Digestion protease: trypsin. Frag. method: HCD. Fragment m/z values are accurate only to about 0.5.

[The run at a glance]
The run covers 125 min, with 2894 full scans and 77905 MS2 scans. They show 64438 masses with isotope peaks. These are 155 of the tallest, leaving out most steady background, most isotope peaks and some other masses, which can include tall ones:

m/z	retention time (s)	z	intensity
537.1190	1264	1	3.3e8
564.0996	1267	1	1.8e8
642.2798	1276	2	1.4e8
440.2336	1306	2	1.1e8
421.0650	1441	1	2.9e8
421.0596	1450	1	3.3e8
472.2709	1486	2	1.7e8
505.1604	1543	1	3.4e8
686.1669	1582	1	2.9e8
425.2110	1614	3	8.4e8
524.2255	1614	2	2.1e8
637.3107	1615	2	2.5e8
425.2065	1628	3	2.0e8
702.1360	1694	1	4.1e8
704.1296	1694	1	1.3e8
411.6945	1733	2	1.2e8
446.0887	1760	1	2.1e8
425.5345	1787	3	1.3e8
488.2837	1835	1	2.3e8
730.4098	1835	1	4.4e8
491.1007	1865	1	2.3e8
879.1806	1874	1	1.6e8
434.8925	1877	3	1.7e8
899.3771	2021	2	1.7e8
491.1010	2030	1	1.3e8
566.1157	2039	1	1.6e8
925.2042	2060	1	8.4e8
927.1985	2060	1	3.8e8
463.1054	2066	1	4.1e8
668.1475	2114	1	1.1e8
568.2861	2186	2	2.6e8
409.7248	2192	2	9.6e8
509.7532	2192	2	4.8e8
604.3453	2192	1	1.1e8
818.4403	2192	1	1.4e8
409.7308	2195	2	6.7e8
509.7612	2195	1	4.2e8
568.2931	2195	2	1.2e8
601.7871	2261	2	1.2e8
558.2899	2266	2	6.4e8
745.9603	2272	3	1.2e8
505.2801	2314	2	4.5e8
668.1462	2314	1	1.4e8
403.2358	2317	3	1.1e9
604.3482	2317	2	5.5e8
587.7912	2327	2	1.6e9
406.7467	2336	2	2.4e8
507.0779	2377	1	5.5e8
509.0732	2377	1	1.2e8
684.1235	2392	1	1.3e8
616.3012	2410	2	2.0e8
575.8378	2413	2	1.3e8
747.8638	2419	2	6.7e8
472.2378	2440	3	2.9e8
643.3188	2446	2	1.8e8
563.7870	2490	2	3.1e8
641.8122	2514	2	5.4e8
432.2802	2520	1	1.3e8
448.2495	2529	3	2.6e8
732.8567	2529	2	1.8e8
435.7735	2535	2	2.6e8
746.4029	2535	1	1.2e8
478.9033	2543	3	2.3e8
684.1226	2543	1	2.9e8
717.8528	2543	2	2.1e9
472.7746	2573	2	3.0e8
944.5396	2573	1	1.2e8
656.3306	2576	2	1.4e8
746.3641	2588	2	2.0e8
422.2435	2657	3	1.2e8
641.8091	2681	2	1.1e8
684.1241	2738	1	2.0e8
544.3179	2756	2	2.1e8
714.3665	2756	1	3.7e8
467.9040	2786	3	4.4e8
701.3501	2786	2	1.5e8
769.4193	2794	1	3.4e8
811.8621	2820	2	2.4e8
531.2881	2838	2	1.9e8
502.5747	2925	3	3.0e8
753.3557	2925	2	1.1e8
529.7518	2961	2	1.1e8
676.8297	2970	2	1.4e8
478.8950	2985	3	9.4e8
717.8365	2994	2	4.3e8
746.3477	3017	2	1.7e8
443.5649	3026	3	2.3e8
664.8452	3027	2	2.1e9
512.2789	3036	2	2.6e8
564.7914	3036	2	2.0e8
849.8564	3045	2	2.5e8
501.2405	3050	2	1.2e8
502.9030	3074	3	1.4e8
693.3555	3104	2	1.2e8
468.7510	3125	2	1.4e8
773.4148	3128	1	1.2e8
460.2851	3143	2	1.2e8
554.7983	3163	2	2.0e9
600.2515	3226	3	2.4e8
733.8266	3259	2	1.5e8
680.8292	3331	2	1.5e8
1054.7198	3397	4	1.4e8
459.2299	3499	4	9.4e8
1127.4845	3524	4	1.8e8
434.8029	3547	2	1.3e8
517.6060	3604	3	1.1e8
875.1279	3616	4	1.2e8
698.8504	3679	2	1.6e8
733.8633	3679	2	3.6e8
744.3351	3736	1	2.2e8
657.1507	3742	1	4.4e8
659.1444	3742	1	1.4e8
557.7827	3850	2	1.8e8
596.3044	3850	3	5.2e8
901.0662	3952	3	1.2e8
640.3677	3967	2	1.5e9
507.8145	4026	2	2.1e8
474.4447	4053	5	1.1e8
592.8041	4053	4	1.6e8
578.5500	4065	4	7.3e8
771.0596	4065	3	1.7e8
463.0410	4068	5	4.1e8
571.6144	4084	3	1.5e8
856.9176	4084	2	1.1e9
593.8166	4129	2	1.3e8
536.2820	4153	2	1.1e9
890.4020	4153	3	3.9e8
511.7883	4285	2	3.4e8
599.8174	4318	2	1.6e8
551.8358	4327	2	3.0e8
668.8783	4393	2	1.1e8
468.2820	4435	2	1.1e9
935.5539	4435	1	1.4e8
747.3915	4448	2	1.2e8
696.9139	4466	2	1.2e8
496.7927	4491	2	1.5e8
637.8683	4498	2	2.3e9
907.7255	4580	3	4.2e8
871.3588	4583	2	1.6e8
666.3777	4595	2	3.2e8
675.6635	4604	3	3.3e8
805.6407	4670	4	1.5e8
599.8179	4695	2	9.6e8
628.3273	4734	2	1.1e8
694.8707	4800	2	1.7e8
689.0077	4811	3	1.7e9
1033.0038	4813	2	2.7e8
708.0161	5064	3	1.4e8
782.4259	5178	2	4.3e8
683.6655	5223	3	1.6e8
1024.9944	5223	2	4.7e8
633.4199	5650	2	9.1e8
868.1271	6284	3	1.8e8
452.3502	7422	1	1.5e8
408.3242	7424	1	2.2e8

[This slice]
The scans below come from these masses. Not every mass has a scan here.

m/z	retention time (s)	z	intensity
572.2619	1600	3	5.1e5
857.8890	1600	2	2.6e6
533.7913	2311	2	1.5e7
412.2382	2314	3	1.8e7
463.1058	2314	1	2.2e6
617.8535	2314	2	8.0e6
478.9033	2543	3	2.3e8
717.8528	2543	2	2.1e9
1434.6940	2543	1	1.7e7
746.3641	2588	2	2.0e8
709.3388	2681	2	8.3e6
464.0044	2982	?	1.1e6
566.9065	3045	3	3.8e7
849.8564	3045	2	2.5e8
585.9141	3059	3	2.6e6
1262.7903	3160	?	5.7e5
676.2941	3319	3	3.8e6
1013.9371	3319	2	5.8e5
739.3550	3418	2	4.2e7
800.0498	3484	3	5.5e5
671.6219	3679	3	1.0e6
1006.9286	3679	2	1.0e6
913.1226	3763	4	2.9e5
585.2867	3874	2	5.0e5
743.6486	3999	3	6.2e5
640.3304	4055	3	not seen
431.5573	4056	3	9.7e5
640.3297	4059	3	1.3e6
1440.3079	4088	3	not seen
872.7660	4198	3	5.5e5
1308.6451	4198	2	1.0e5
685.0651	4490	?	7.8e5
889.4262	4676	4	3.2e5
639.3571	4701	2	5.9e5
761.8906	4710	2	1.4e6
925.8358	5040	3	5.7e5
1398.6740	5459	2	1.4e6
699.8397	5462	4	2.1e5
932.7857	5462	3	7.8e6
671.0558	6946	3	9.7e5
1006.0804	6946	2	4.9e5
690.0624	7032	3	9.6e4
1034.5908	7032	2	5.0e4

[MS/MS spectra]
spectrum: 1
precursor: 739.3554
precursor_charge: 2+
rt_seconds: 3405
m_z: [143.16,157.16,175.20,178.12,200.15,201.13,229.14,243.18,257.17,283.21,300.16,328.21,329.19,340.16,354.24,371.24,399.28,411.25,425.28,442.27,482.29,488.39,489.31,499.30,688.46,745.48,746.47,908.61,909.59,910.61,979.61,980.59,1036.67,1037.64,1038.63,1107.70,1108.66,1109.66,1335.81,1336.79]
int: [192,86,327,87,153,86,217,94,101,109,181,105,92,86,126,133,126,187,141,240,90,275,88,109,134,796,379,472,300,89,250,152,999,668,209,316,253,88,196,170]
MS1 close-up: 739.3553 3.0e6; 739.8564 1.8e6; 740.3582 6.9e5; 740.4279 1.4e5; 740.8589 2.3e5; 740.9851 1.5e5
Labelled peaks:
y10 1036.67
y7 745.48
y10 iso1 1037.64
y8 908.61
y7 iso1 746.47
y1 175.20
y11 1107.70
y8 iso1 909.59
y4 488.39
y11 iso1 1108.66
y9 979.61
b5 442.27
a3 229.14
y14 1335.81
b1 143.16
y14 iso1 1336.79
b2 200.15
y9 iso1 980.59
b5-17 425.28
y6 688.46
b4 371.24
b4-17 354.24
y3-18 399.28
b6 499.30
b3 257.17
b6-17 482.29
y4 iso1 489.31
y1-18 157.16
Sequences that fit:
1. [Carbamyl]-VGGNAGAYGAEALER	0.75

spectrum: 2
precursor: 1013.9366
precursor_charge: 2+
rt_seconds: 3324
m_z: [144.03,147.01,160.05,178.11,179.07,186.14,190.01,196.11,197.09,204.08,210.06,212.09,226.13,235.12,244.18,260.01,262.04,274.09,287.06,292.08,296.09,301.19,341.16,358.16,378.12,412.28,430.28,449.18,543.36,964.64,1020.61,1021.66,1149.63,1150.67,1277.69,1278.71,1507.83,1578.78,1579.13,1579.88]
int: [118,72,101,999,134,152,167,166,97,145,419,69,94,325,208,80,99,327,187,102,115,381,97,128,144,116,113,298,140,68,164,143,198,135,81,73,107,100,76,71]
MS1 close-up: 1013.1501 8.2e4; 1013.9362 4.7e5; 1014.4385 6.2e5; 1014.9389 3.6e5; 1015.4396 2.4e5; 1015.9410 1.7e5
Labelled peaks:
y3 301.19
b3 449.18
y2 244.18
y10 1149.63
a1 190.01
y9 1020.61
b2 378.12
y5 543.36
y10 iso1 1150.67
y4-18 412.28
y4 430.28
y13 1507.83
y14 1578.78
y2-18 226.13
y11 1277.69
y11 iso1 1278.71
y1 147.01
Sequences that fit:
1. [Carbamidomethyl]-C[Carbamidomethyl]C[Carbamidomethyl]AADDKEGC[Carbamidomethyl]FLLEGPK	0.90

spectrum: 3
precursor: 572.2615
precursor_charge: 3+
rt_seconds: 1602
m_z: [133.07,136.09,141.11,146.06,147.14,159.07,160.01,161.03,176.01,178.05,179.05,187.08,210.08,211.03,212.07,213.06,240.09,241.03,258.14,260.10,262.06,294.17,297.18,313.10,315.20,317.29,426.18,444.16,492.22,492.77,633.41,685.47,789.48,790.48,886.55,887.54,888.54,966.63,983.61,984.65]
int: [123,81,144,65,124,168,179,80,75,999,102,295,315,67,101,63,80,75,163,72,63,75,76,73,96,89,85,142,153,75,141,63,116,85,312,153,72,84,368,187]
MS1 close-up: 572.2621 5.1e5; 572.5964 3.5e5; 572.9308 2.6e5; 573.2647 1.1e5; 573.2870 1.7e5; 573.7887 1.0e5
Labelled peaks:
y9 983.61
y8 886.55
b2 187.08
y9 iso1 984.65
a2 or y3^2+ 159.07
b3 258.14
y9^2+ 492.22
y8 iso1 887.54
b5 444.16
y1 147.14
y7 789.48
b4 315.20
y3 317.29
b5-18 426.18
b3-18 240.09
b4-18 297.18
y6-17 685.47
Sequences that fit:
1. ADAGEQC[Carbamidomethyl]PPSQQEGLK	0.99

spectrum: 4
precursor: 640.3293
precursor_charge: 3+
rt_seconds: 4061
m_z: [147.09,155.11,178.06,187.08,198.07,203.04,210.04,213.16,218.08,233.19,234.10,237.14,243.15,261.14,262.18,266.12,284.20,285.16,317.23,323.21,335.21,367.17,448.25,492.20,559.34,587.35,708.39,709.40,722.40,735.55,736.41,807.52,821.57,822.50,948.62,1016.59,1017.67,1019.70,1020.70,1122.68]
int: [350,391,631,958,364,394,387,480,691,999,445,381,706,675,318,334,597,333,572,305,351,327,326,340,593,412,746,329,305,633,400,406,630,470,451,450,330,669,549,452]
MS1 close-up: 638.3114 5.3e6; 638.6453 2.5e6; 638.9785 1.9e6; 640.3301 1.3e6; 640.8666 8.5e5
Labelled peaks:
b2 243.15
y2 218.08
y5 559.34
y3 317.23
y9 1016.59
y1 147.09
y9 iso1 1017.67
Sequences that fit:
1. [Carbamidomethyl]-GKFPDATETDLQELVAK	0.35

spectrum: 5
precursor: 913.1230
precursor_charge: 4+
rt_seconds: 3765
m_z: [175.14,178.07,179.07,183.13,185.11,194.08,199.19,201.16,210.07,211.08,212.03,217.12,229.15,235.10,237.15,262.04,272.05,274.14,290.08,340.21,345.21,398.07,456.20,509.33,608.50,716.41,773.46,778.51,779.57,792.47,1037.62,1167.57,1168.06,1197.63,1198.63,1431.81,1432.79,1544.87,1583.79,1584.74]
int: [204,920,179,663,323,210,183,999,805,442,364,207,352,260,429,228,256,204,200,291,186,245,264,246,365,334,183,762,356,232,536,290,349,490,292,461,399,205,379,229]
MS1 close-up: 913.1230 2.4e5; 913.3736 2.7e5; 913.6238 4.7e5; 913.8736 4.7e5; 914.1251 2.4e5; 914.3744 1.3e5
Labelled peaks: none made
Sequences that fit: unknown

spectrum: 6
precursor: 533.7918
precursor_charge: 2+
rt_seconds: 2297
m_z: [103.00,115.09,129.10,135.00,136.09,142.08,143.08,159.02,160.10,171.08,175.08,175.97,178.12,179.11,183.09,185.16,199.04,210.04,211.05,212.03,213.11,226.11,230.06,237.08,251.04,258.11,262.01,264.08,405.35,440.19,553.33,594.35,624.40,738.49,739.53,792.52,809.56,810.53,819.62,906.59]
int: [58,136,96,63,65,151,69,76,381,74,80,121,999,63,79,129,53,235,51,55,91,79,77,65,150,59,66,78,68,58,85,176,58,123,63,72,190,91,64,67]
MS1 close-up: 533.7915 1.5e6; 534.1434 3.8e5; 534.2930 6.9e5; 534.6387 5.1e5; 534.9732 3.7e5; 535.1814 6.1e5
Labelled peaks:
y7 809.56
y6 738.49
b2 129.10
y7 iso1 810.53
b6-17 553.33
y1 175.08
a3 230.06
y7-17 792.52
y7^2+ 405.35
y6 iso1 739.53
b3 258.11
y3 440.19
Sequences that fit:
1. GAEALKGAH[Carbamidomethyl]R	0.30
2. GAEALK[Carbamidomethyl]GAHR	0.05
These differ only in where the modification sits.

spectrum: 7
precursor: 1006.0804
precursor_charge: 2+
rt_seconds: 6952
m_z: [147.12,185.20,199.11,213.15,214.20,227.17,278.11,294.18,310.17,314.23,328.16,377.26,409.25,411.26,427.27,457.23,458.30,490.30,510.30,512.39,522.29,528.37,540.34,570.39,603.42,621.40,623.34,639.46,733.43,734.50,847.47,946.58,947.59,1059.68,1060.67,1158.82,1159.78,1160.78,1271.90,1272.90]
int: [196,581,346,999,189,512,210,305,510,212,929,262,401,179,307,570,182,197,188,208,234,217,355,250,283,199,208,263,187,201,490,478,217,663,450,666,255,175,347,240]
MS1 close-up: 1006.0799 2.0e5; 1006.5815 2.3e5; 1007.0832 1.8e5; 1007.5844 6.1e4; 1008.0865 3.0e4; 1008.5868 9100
Labelled peaks:
b2 213.15
y9 1158.82
y8 1059.68
a2 185.20
y3 457.23
y6 847.47
y7 946.58
y8 iso1 1060.67
b5 540.34
y10 1271.90
y2 294.18
y9 iso1 1159.78
y4 570.39
y10 iso1 1272.90
b5-18 522.29
y7 iso1 947.59
b3 314.23
a5 512.39
b6-18 623.34
y1 147.12
y5 733.43
y3 iso1 458.30
b4 411.26
Sequences that fit:
1. VLTPETVLVLVNYIYFK	0.99

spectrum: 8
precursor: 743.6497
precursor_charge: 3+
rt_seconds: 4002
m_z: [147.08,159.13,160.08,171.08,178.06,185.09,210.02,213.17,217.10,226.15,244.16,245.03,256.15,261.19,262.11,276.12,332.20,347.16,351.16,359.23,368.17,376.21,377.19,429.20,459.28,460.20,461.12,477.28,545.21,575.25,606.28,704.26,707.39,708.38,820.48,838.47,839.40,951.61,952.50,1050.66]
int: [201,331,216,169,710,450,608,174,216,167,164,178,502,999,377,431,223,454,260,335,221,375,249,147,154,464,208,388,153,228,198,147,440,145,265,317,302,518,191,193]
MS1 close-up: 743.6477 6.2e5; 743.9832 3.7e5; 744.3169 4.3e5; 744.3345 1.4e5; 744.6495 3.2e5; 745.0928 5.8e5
Labelled peaks:
y2 261.19
y8 951.61
b4 460.20
b3 347.16
y6 707.39
b2 276.12
y4 477.28
y3 376.21
y3-17 359.23
y7 838.47
y7-18 820.48
b5 575.25
y1 147.08
y5 606.28
y9 1050.66
y8 iso1 952.50
y2-17 244.16
y4-18 459.28
b6 704.26
y6 iso1 708.38
Sequences that fit:
1. DC[Carbamidomethyl]ALDEDTC[Carbamidomethyl]VVIMTETN[Deamidated]NK	0.60
2. DC[Carbamidomethyl]ALDEDTC[Carbamidomethyl]VVIMTETNN[Deamidated]K	0.40
These differ only in where the modification sits.

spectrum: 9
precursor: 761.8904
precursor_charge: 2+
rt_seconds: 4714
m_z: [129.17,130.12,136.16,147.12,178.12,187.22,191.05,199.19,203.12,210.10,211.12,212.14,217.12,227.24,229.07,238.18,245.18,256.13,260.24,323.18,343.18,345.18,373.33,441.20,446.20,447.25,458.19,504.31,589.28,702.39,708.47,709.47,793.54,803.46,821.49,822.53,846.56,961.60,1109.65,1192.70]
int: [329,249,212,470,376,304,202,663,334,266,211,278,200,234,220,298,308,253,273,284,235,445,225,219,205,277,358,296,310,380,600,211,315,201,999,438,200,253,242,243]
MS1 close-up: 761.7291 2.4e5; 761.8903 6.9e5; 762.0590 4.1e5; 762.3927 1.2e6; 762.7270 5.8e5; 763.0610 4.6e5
Labelled peaks:
b8 821.49
b7 708.47
b8 iso1 822.53
y7 702.39
y4 447.25
b3-18 210.10
y2-18 229.07
b7 iso1 709.47
b8-18 803.46
Sequences that fit:
1. AVGHLDDLPGTLSDL	0.60

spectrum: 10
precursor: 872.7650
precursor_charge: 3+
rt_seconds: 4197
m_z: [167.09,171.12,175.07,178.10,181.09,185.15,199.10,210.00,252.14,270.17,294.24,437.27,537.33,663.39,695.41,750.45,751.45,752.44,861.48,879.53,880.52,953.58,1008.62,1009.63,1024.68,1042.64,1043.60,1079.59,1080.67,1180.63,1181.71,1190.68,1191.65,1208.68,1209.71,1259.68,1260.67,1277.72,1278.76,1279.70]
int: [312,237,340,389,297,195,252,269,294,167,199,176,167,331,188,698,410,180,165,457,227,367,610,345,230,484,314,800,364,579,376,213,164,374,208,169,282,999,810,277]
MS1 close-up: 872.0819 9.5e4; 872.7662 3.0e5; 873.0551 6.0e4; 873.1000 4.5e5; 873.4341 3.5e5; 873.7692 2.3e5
Labelled peaks:
y11 1277.72
y11 iso1 1278.76
y9 1079.59
y6 750.45
y8 1008.62
y10 1180.63
b11 1042.64
y7 879.53
y6 iso1 751.45
y10 iso1 1181.71
b13-18 1208.68
b10-18 953.58
y9 iso1 1080.67
y8 iso1 1009.63
y1 175.07
y5 663.39
b11 iso1 1043.60
y11-17 1260.67
b11-18 1024.68
y7 iso1 880.52
b13-18 iso1 1209.71
y3 437.27
y11-18 1259.68
y7-18 861.48
Sequences that fit:
1. YPSPPVGSVSAPSLPTAEESPEYVR	0.90

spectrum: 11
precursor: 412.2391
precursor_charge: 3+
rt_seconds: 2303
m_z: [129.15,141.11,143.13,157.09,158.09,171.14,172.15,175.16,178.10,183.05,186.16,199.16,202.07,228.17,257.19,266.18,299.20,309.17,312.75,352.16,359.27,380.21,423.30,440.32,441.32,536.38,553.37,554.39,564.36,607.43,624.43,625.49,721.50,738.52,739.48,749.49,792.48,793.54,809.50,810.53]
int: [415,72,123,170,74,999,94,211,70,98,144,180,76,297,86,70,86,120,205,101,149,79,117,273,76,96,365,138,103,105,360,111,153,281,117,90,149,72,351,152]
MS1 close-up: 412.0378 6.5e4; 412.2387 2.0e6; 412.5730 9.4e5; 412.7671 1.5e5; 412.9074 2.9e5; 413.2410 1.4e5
Labelled peaks:
a2 171.14
y4 553.37
y5 624.43
y7 809.50
y6 738.52
y3 440.32
y1 175.16
y5^2+ 312.75
b2 199.16
y1-18 157.09
y7 iso1 810.53
y7-17 792.48
y4 iso1 554.39
b4-18 309.17
y6 iso1 739.48
y3-17 423.30
y5 iso1 625.49
y5-17 607.43
y4-17 536.38
y3 iso1 441.32
y7-17 iso1 793.54
Sequences that fit:
1. VVAGVANALAH[Carbamidomethyl]R	0.75

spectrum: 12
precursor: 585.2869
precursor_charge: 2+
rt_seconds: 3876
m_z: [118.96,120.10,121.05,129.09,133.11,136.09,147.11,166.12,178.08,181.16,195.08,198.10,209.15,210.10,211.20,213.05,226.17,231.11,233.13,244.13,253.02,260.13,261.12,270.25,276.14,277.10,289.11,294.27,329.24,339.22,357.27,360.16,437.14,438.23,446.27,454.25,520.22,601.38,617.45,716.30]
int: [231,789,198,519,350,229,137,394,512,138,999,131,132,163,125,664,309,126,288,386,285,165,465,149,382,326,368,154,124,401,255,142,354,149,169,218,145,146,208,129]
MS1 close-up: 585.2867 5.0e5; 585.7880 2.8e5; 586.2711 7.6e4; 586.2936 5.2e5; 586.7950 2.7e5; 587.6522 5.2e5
Labelled peaks:
Imm-F 120.10
b3-18 339.22
y1 166.12
b2 244.13
y2-18 276.14
b2-18 226.17
b3 357.27
Imm-Y 136.09
y3 454.25
b5 617.45
y2 294.27
y5 716.30
a3 329.24
Sequences that fit:
1. DKLPYVC[Carbamidomethyl]QF	0.99

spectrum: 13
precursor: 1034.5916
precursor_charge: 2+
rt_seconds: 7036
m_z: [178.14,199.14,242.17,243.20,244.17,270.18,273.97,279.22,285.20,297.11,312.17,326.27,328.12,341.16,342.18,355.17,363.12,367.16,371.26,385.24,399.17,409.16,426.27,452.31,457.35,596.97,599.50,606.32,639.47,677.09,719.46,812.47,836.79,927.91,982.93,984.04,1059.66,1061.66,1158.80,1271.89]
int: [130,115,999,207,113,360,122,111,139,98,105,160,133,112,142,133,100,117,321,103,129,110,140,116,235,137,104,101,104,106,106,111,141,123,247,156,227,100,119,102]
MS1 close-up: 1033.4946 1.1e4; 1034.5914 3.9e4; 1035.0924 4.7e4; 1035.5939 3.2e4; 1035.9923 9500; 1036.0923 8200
Labelled peaks:
a2 242.17
b2 270.18
b3 371.26
y3 457.35
y8 1059.66
y9 1158.80
y10 1271.89
Sequences that fit:
1. [Carbamidomethyl]-VLTPETVLVLVNYIYFK	0.40

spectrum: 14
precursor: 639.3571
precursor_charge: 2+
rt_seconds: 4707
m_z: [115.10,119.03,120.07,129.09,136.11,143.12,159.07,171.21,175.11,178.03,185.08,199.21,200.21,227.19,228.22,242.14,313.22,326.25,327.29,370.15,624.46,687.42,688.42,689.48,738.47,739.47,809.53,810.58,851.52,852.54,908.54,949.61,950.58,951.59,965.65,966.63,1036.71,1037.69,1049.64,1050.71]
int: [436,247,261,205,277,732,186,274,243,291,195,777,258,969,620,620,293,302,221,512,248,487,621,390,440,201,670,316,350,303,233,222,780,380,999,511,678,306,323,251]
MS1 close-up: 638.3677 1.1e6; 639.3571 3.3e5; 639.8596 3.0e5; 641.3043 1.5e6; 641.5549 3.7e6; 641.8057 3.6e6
Labelled peaks:
y10 950.58
a2 143.12
y10 iso1 951.59
b10 851.52
y11 1049.64
b2 171.21
y11 iso1 1050.71
y1 175.11
Sequences that fit:
1. VAGVAPVAADPGPR at M+1	0.35

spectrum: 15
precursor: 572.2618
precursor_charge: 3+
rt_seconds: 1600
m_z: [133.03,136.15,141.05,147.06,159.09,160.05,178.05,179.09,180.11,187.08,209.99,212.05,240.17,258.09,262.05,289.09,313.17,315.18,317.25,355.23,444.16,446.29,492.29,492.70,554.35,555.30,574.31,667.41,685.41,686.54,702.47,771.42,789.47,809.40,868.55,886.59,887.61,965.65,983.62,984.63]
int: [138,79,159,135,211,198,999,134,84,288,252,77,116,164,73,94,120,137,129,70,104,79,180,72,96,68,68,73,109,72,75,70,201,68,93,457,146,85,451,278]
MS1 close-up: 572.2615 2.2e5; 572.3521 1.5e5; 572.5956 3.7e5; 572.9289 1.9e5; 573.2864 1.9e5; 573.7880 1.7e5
Same precursor as scan 3 and at about the same time. Recurring here: scan 3's b4, b5, y1, y3, y7, y8, y9 and y9^2+.
Labelled peaks:
y8 886.59
y9 983.62
b2 187.08
y9 iso1 984.63
a2 or y3^2+ 159.09
y7 789.47
y9^2+ 492.29
b3 258.09
y8 iso1 887.61
b4 315.18
y1 147.06
y3 317.25
b3-18 240.17
y6-17 685.41
b5 444.16
b6-18 554.35
y4 446.29
y6 702.47
y7-18 771.42
y5 574.31
Sequences that fit:
1. ADAGEQC[Carbamidomethyl]PPSQQEGLK	0.99

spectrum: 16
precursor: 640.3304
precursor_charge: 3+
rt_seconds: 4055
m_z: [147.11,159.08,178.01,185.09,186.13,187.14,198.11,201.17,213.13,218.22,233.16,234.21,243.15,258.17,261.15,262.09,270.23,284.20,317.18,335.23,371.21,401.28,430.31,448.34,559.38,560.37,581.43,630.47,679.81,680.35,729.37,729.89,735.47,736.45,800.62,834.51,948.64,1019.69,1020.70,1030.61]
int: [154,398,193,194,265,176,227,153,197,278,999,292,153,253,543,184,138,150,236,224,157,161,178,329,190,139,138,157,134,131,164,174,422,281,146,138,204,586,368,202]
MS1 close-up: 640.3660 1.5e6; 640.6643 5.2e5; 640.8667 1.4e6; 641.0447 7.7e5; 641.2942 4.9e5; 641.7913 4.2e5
Labelled peaks:
y3^2+ 159.08
y2 218.22
y3 317.18
y5 559.38
y4 430.31
y1 147.11
y2-17 201.17
b2 243.15
y7 800.62
Sequences that fit:
1. [Carbamidomethyl]-GKFPDATETDLQELVAK	0.15
2. GKFPDATE[Carbamidomethyl]TDLQELVAK	0.10
3. GKFPDATETD[Carbamidomethyl]LQELVAK	0.05
4. GKFPD[Carbamidomethyl]ATETDLQELVAK	0.05
These differ only in where the modification sits.

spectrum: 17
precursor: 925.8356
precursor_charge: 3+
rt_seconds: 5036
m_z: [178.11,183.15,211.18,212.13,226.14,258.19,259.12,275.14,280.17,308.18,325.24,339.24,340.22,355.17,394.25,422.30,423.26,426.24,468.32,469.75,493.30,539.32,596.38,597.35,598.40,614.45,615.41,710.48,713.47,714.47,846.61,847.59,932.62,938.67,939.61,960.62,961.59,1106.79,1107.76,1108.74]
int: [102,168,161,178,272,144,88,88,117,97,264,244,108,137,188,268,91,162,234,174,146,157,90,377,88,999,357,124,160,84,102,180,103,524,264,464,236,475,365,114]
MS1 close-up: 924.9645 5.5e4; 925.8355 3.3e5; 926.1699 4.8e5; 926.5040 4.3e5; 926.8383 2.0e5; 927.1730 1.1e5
Labelled peaks:
y5 614.45
y8 938.67
y10 1106.79
b10 960.62
y10 iso1 1107.76
y5 iso1 615.41
b5 422.30
y8 iso1 939.61
b10 iso1 961.59
b9 847.59
b3 212.13
y6 713.47
y2-17 258.19
a10 932.62
b5 iso1 423.26
y5-18 596.38
y2 275.14
Sequences that fit:
1. GGPPLPQEAIPLQEELPAPQVPIEQK	0.90

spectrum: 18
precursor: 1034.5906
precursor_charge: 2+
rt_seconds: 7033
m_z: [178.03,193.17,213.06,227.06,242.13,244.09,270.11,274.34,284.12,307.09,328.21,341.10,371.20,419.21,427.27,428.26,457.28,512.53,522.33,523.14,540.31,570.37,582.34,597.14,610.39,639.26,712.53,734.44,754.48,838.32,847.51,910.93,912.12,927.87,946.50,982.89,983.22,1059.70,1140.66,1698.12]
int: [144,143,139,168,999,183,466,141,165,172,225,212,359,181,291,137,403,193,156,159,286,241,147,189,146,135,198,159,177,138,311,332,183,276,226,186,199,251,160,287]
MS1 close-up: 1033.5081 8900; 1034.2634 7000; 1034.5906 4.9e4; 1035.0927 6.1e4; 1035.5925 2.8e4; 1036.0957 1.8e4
Against scan 7, this peptide measures about 57.02 Da heavier. The peaks in common include that scan's y3, y4, y6, y7 and y8. Moved by the same mass: scan 7's b2 to 270.11, b3 to 371.20, b5 to 597.14.
Labelled peaks:
a2 242.13
b2 270.11
y3 457.28
b3 371.20
y6 847.51
y14 1698.12
y8 1059.70
y4 570.37
y7 946.50
b5 597.14
y9-18 1140.66
Sequences that fit:
1. [Carbamidomethyl]-VLTPETVLVLVNYIYFK	0.75

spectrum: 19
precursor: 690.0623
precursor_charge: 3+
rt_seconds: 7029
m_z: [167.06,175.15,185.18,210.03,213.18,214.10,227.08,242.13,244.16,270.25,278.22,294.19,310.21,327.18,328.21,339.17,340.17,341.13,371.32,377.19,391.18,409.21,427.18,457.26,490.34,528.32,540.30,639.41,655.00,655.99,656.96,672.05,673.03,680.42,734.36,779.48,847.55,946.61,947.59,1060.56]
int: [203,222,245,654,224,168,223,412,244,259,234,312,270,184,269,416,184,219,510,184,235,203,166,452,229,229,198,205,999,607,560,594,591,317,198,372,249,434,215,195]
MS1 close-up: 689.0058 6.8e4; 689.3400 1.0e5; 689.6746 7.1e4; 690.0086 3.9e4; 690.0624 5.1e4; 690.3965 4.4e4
Labelled peaks:
b3 371.32
y3 457.26
y7 946.61
a2 242.13
b7-18 779.48
b6-18 680.42
y2 294.19
b2 270.25
y6 847.55
y7 iso1 947.59
Sequences that fit:
1. [Carbamidomethyl]-VLTPETVLVLVNYIYFK	0.40

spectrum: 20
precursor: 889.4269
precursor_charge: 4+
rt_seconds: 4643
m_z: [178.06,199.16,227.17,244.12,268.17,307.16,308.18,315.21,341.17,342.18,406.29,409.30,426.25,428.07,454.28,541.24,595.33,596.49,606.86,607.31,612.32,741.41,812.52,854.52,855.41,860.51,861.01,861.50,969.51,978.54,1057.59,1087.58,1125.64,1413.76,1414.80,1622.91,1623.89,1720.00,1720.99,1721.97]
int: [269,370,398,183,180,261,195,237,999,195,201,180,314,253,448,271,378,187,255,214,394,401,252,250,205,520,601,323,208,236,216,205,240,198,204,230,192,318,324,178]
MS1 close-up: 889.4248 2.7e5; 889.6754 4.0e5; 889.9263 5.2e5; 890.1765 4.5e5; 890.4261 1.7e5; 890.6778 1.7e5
Labelled peaks:
y15^2+ 860.51
y7^2+ 454.28
b6 741.41
b5 612.32
y15 iso1 1720.99
y15 1720.00
b4 541.24
y2 307.16
b10^2+ 606.86
b7 854.52
y9 1125.64
y8 978.54
y14 1622.91
b8 969.51
y3 406.29
y14 iso1 1623.89
b2 268.17
Sequences that fit:
1. [Carbamyl]-SHC[Carbamidomethyl]IAEIDKDAVPENLPPLTADFAEDKEVC[Carbamidomethyl]K	0.85

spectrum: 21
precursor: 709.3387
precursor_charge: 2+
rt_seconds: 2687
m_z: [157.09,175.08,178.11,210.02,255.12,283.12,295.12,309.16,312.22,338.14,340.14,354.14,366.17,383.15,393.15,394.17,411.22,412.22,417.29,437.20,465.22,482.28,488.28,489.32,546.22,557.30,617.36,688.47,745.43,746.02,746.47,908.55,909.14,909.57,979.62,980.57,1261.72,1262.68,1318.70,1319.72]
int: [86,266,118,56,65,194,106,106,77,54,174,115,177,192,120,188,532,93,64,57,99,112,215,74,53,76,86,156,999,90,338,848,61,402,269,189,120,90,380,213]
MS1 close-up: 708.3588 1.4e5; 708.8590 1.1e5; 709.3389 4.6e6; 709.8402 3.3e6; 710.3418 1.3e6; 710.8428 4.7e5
Labelled peaks:
y7 745.43
y8 908.55
a6 411.22
y14 1318.70
y9 979.62
y1 175.08
y4 488.28
y14 iso1 1319.72
y9 iso1 980.57
y6 688.47
y13 1261.72
a7 482.28
y13 iso1 1262.68
y5 617.36
b2 157.09
y4 iso1 489.32
y3 417.29
Sequences that fit:
1. VGGN[Ammonia-loss]AGAYGAEALER	0.70

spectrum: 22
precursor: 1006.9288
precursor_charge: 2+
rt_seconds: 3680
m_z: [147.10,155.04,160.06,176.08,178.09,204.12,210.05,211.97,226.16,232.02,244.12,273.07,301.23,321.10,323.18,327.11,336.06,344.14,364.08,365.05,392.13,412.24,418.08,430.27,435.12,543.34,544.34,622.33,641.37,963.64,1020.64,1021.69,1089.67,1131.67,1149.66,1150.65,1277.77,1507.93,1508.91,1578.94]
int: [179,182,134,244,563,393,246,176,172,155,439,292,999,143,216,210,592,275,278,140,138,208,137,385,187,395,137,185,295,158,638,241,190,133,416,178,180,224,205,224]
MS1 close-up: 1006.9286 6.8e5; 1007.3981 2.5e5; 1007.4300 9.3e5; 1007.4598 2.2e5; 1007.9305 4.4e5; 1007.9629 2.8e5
Compared with scan 2, this peptide measures about 14.02 Da lighter. The peaks in common include scan 2's y3, y4, y5, y9, y10, y11, y13 and y14. Moved by the same mass: scan 2's b2 to 364.08, b3 to 435.12.
Labelled peaks:
y3 301.23
y9 1020.64
a2 336.06
y2 244.12
y10 1149.66
y5 543.34
b1 204.12
y4 430.27
b2 364.08
a1 176.08
y9 iso1 1021.69
y14 1578.94
y13 1507.93
y4-18 412.24
y13 iso1 1508.91
b3 435.12
y11 1277.77
y1 147.10
y10 iso1 1150.65
y2-18 226.16
y8 963.64
y5 iso1 544.34
b3-17 418.08
y10-18 1131.67
Sequences that fit:
1. [Carbamyl]-C[Carbamidomethyl]C[Carbamidomethyl]AADDKEGC[Carbamidomethyl]FLLEGPK	0.85

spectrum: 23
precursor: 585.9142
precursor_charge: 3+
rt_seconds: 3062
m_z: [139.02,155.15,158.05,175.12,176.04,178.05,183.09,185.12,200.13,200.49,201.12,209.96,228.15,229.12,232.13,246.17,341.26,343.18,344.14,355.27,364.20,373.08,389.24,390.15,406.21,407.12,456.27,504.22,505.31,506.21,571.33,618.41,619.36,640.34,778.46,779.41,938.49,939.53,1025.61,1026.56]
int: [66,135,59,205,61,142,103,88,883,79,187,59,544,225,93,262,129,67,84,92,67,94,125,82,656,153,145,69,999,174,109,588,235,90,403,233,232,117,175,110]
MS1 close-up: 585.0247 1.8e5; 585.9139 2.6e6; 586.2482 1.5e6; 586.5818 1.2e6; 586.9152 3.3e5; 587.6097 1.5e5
Labelled peaks:
y4 505.31
a2 200.13
y3 406.21
y5 618.41
b2 228.15
y6 778.46
y2 246.17
y5 iso1 619.36
y6 iso1 779.41
y7 938.49
y1 175.12
y8 1025.61
y4 iso1 506.21
y3 iso1 407.12
b4 456.27
b3 341.26
y3-17 389.24
y7 iso1 939.53
y8 iso1 1026.56
b5 571.33
y8-18^2+ 504.22
y1-17 158.05
Sequences that fit:
1. [Carbamidomethyl]-AVLDDC[Carbamidomethyl]SC[Carbamidomethyl]C[Carbamidomethyl]LVC[Carbamidomethyl]AR	0.75

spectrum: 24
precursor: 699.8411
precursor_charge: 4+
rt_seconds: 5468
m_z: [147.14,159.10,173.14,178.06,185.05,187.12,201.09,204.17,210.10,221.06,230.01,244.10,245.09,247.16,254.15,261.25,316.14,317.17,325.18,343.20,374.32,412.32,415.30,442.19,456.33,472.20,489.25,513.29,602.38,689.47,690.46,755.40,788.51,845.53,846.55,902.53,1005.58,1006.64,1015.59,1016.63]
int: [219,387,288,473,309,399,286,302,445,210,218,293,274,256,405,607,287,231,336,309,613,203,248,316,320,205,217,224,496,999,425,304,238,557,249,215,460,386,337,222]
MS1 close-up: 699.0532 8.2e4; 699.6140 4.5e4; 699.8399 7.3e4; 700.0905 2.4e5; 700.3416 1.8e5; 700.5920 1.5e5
Labelled peaks:
y7 689.47
y4 374.32
y3 261.25
y9 845.53
y6 602.38
y10 1005.58
y7 iso1 690.46
b9 1015.59
b7 755.40
y2 204.17
y9 iso1 846.55
y8 788.51
b5 513.29
b9 iso1 1016.63
y1 147.14
y5 489.25
b8 902.53
Sequences that fit:
1. GPDQDIEFIYTAPSSAVC[Carbamidomethyl]GVSLDIGGK	0.99

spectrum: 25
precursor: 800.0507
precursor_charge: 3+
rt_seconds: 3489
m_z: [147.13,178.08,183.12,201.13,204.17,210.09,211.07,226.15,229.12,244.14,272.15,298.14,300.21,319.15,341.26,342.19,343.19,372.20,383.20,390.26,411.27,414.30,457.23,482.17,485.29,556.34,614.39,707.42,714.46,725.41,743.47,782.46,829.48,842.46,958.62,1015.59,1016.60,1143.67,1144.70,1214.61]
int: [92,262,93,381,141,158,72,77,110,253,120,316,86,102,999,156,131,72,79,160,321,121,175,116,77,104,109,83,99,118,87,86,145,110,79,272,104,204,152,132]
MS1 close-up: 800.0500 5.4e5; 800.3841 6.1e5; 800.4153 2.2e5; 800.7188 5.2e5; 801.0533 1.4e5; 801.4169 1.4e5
Labelled peaks:
y3 341.26
a2 201.13
b4-18 411.27
y10 1015.59
y2 244.14
y12 1143.67
b10^2+ 457.23
y12 iso1 1144.70
y8 829.48
y13 1214.61
a3 272.15
b8-18 725.41
b5-18 482.17
b2 229.12
b9 842.46
y10 iso1 1016.60
y5 556.34
y7 714.46
y1 147.13
b8 or y16^2+ 743.47
b3 300.21
y9 958.62
y2-18 226.15
b8^2+ 372.20
Sequences that fit:
1. EVAEAATAVAAAEAGAGEDASSQPPK	0.99

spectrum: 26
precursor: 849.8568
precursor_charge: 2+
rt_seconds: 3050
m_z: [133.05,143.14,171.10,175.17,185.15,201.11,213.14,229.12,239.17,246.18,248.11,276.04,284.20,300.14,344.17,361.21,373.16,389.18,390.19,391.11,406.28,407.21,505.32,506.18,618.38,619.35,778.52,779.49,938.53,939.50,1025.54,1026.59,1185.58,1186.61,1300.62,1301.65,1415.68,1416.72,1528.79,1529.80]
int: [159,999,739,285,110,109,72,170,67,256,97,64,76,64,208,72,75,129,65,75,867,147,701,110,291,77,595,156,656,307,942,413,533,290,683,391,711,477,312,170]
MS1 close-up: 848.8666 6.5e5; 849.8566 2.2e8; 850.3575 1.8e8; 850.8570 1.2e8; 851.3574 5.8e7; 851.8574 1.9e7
Labelled peaks:
a2 143.14
y8 1025.54
y3 406.28
b2 171.10
y11 1415.68
y4 505.32
y10 1300.62
y7 938.53
y6 778.52
y9 1185.58
y11 iso1 1416.72
y8 iso1 1026.59
y10 iso1 1301.65
y12 1528.79
y7 iso1 939.50
y5 618.38
y9 iso1 1186.61
y1 175.17
y2 246.18
y2-17 229.12
y12 iso1 1529.80
y6 iso1 779.49
y3 iso1 407.21
y3-17 389.18
y4 iso1 506.18
y5 iso1 619.35
b3 284.20
Sequences that fit:
1. AVLDDC[Carbamidomethyl]SC[Carbamidomethyl]C[Carbamidomethyl]LVC[Carbamidomethyl]AR	0.99

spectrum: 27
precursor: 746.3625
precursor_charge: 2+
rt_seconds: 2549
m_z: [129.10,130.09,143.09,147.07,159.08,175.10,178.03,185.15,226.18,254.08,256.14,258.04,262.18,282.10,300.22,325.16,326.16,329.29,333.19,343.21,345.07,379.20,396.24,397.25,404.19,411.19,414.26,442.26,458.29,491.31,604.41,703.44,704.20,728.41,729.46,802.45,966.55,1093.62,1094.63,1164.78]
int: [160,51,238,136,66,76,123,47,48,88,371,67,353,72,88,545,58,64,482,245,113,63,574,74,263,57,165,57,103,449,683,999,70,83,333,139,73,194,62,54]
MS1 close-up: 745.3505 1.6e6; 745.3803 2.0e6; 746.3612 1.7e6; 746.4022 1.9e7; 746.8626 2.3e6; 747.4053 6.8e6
Labelled peaks:
b9-18 729.46
y2-18 343.21
y10 1093.62
a2 129.10
y7 802.45
a4 300.22
y6-17 728.41
y1 175.10
y10 iso1 1094.63
y11 1164.78
Sequences that fit:
1. VGGNAGAYGAEALE[Carbamidomethyl]R	0.30
2. VGGNAGAYGAE[Carbamidomethyl]ALER	0.10
These differ only in where the modification sits.

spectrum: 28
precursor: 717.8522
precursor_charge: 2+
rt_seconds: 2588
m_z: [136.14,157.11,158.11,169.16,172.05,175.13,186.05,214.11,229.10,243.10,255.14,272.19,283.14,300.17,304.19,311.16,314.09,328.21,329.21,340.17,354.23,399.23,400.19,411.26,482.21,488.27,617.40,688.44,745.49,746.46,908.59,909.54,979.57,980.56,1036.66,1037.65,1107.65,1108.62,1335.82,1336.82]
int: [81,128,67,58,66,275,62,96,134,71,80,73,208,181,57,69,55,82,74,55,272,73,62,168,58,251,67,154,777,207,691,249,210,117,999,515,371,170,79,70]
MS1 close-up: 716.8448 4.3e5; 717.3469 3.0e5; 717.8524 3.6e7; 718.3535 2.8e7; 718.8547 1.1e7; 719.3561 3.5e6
Labelled peaks:
y10 1036.66
y7 745.49
y8 908.59
y10 iso1 1037.65
y11 1107.65
y1 175.13
y4 488.27
y8 iso1 909.54
y9 979.57
y7 iso1 746.46
a4 300.17
y11 iso1 1108.62
y6 688.44
b2 157.11
y9 iso1 980.56
b3 214.11
b4 328.21
Imm-Y 136.14
y14 1335.82
y14 iso1 1336.82
b4-17 311.16
y5 617.40
a3 186.05
y2 304.19
Sequences that fit:
1. VGGNAGAYGAEALER	0.99

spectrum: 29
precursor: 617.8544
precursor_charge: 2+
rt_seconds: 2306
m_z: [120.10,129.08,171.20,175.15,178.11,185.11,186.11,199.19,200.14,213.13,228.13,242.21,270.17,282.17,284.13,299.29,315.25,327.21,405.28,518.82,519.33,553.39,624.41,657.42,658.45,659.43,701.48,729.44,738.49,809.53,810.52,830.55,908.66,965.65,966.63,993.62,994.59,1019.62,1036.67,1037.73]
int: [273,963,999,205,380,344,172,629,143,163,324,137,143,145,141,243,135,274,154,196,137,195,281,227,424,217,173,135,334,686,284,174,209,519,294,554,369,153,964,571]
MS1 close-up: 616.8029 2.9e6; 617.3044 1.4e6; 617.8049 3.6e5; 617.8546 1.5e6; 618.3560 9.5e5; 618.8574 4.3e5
Labelled peaks:
a2 171.20
y10 1036.67
y7 809.53
b2 199.19
y10 iso1 1037.73
y9 965.65
y6 738.49
y9 iso1 966.63
y7 iso1 810.52
y5 624.41
b4 327.21
a4 299.29
y8 908.66
y1 175.15
y10^2+ 518.82
y4 553.39
y7^2+ 405.28
y10-17 1019.62
b3 270.17
a3 242.21
Sequences that fit:
1. VVAGVANALAH[Carbamidomethyl]R	0.70

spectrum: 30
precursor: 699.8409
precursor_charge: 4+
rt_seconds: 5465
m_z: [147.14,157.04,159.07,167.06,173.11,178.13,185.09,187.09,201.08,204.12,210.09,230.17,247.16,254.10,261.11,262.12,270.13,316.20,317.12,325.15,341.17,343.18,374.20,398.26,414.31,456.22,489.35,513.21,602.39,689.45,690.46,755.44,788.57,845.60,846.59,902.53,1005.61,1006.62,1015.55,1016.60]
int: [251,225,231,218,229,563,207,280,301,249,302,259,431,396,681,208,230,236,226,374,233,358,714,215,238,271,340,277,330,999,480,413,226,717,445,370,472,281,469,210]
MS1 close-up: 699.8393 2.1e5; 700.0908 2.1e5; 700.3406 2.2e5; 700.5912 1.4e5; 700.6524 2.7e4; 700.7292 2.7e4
Same precursor as scan 24 and at about the same time. Shared peaks include scan 24's y3, y4, y5, y6, y7, y8, y9 and y10.
Labelled peaks:
y7 689.45
y9 845.60
y4 374.20
y3 261.11
y7 iso1 690.46
y10 1005.61
b9 1015.55
y9 iso1 846.59
b7 755.44
b8 902.53
y5 489.35
y6 602.39
y10 iso1 1006.62
y2-17 187.09
b5 513.21
y1 147.14
y2 204.12
b3 270.13
y8 788.57
b4 398.26
b9 iso1 1016.60
Sequences that fit:
1. GPDQDIEFIYTAPSSAVC[Carbamidomethyl]GVSLDIGGK	0.99

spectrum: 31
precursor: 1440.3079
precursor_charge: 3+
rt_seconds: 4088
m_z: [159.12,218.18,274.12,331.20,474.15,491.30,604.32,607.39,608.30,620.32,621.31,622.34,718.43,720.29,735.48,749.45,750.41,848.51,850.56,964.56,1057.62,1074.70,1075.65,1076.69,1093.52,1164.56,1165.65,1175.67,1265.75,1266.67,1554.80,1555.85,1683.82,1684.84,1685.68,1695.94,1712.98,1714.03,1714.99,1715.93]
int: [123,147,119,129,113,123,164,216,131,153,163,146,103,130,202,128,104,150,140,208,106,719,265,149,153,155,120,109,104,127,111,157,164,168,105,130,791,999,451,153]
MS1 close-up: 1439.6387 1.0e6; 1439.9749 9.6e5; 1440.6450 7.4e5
Labelled peaks:
y8 964.56
y14 iso1 1684.84
y14 1683.82
y10 1164.56
y5 620.32
y9 1093.52
y2 218.18
y7 850.56
y3 331.20
y6 749.45
y4 491.30
Imm-W 159.12
y10 iso1 1165.65
y13 1554.80
y11 1265.75
Sequences that fit:
1. WC[Carbamidomethyl]AIGHQERTKC[Carbamidomethyl]DQWSGFSGGAIEC[Carbamidomethyl]ETAENTEEC[Carbamidomethyl]IAK at M+3	0.85

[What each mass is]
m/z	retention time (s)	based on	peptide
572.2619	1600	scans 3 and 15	ADAGEQC[Carbamidomethyl]PPSQQEGLK
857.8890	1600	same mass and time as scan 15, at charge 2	ADAGEQC[Carbamidomethyl]PPSQQEGLK
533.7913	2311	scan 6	GAEALKGAH[Carbamidomethyl]R (only a guess)
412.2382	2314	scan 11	VVAGVANALAH[Carbamidomethyl]R (uncertain)
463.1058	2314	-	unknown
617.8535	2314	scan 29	VVAGVANALAH[Carbamidomethyl]R (uncertain)
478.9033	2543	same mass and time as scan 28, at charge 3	VGGNAGAYGAEALER
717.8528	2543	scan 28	VGGNAGAYGAEALER
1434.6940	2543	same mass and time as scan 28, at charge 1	VGGNAGAYGAEALER
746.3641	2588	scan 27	VGGNAGAYGAEALE[Carbamidomethyl]R (only a guess)
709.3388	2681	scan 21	VGGN[Ammonia-loss]AGAYGAEALER (uncertain)
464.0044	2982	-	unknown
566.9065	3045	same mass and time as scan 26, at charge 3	AVLDDC[Carbamidomethyl]SC[Carbamidomethyl]C[Carbamidomethyl]LVC[Carbamidomethyl]AR
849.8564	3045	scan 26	AVLDDC[Carbamidomethyl]SC[Carbamidomethyl]C[Carbamidomethyl]LVC[Carbamidomethyl]AR
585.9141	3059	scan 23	[Carbamidomethyl]-AVLDDC[Carbamidomethyl]SC[Carbamidomethyl]C[Carbamidomethyl]LVC[Carbamidomethyl]AR (uncertain)
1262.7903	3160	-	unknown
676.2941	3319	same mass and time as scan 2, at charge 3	[Carbamidomethyl]-C[Carbamidomethyl]C[Carbamidomethyl]AADDKEGC[Carbamidomethyl]FLLEGPK
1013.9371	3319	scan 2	[Carbamidomethyl]-C[Carbamidomethyl]C[Carbamidomethyl]AADDKEGC[Carbamidomethyl]FLLEGPK
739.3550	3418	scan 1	[Carbamyl]-VGGNAGAYGAEALER (uncertain)
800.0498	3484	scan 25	EVAEAATAVAAAEAGAGEDASSQPPK
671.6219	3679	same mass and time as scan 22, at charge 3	[Carbamyl]-C[Carbamidomethyl]C[Carbamidomethyl]AADDKEGC[Carbamidomethyl]FLLEGPK
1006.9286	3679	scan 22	[Carbamyl]-C[Carbamidomethyl]C[Carbamidomethyl]AADDKEGC[Carbamidomethyl]FLLEGPK
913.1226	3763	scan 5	unknown
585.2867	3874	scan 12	DKLPYVC[Carbamidomethyl]QF
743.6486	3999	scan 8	DC[Carbamidomethyl]ALDEDTC[Carbamidomethyl]VVIMTETN[Deamidated]NK (site uncertain)
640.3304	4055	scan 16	[Carbamidomethyl]-GKFPDATETDLQELVAK (only a guess)
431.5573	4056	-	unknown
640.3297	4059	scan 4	[Carbamidomethyl]-GKFPDATETDLQELVAK (only a guess)
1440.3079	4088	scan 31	WC[Carbamidomethyl]AIGHQERTKC[Carbamidomethyl]DQWSGFSGGAIEC[Carbamidomethyl]ETAENTEEC[Carbamidomethyl]IAK at M+3
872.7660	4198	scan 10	YPSPPVGSVSAPSLPTAEESPEYVR
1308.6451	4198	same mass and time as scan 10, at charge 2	YPSPPVGSVSAPSLPTAEESPEYVR
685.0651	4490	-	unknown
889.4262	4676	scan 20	[Carbamyl]-SHC[Carbamidomethyl]IAEIDKDAVPENLPPLTADFAEDKEVC[Carbamidomethyl]K
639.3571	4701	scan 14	VAGVAPVAADPGPR at M+1 (only a guess)
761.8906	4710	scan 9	AVGHLDDLPGTLSDL (uncertain)
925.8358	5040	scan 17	GGPPLPQEAIPLQEELPAPQVPIEQK
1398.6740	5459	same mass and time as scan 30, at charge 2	GPDQDIEFIYTAPSSAVC[Carbamidomethyl]GVSLDIGGK
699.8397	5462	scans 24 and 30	GPDQDIEFIYTAPSSAVC[Carbamidomethyl]GVSLDIGGK
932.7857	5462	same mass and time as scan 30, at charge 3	GPDQDIEFIYTAPSSAVC[Carbamidomethyl]GVSLDIGGK
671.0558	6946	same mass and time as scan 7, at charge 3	VLTPETVLVLVNYIYFK
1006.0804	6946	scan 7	VLTPETVLVLVNYIYFK
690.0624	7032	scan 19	[Carbamidomethyl]-VLTPETVLVLVNYIYFK (only a guess)
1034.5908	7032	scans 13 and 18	[Carbamidomethyl]-VLTPETVLVLVNYIYFK (uncertain)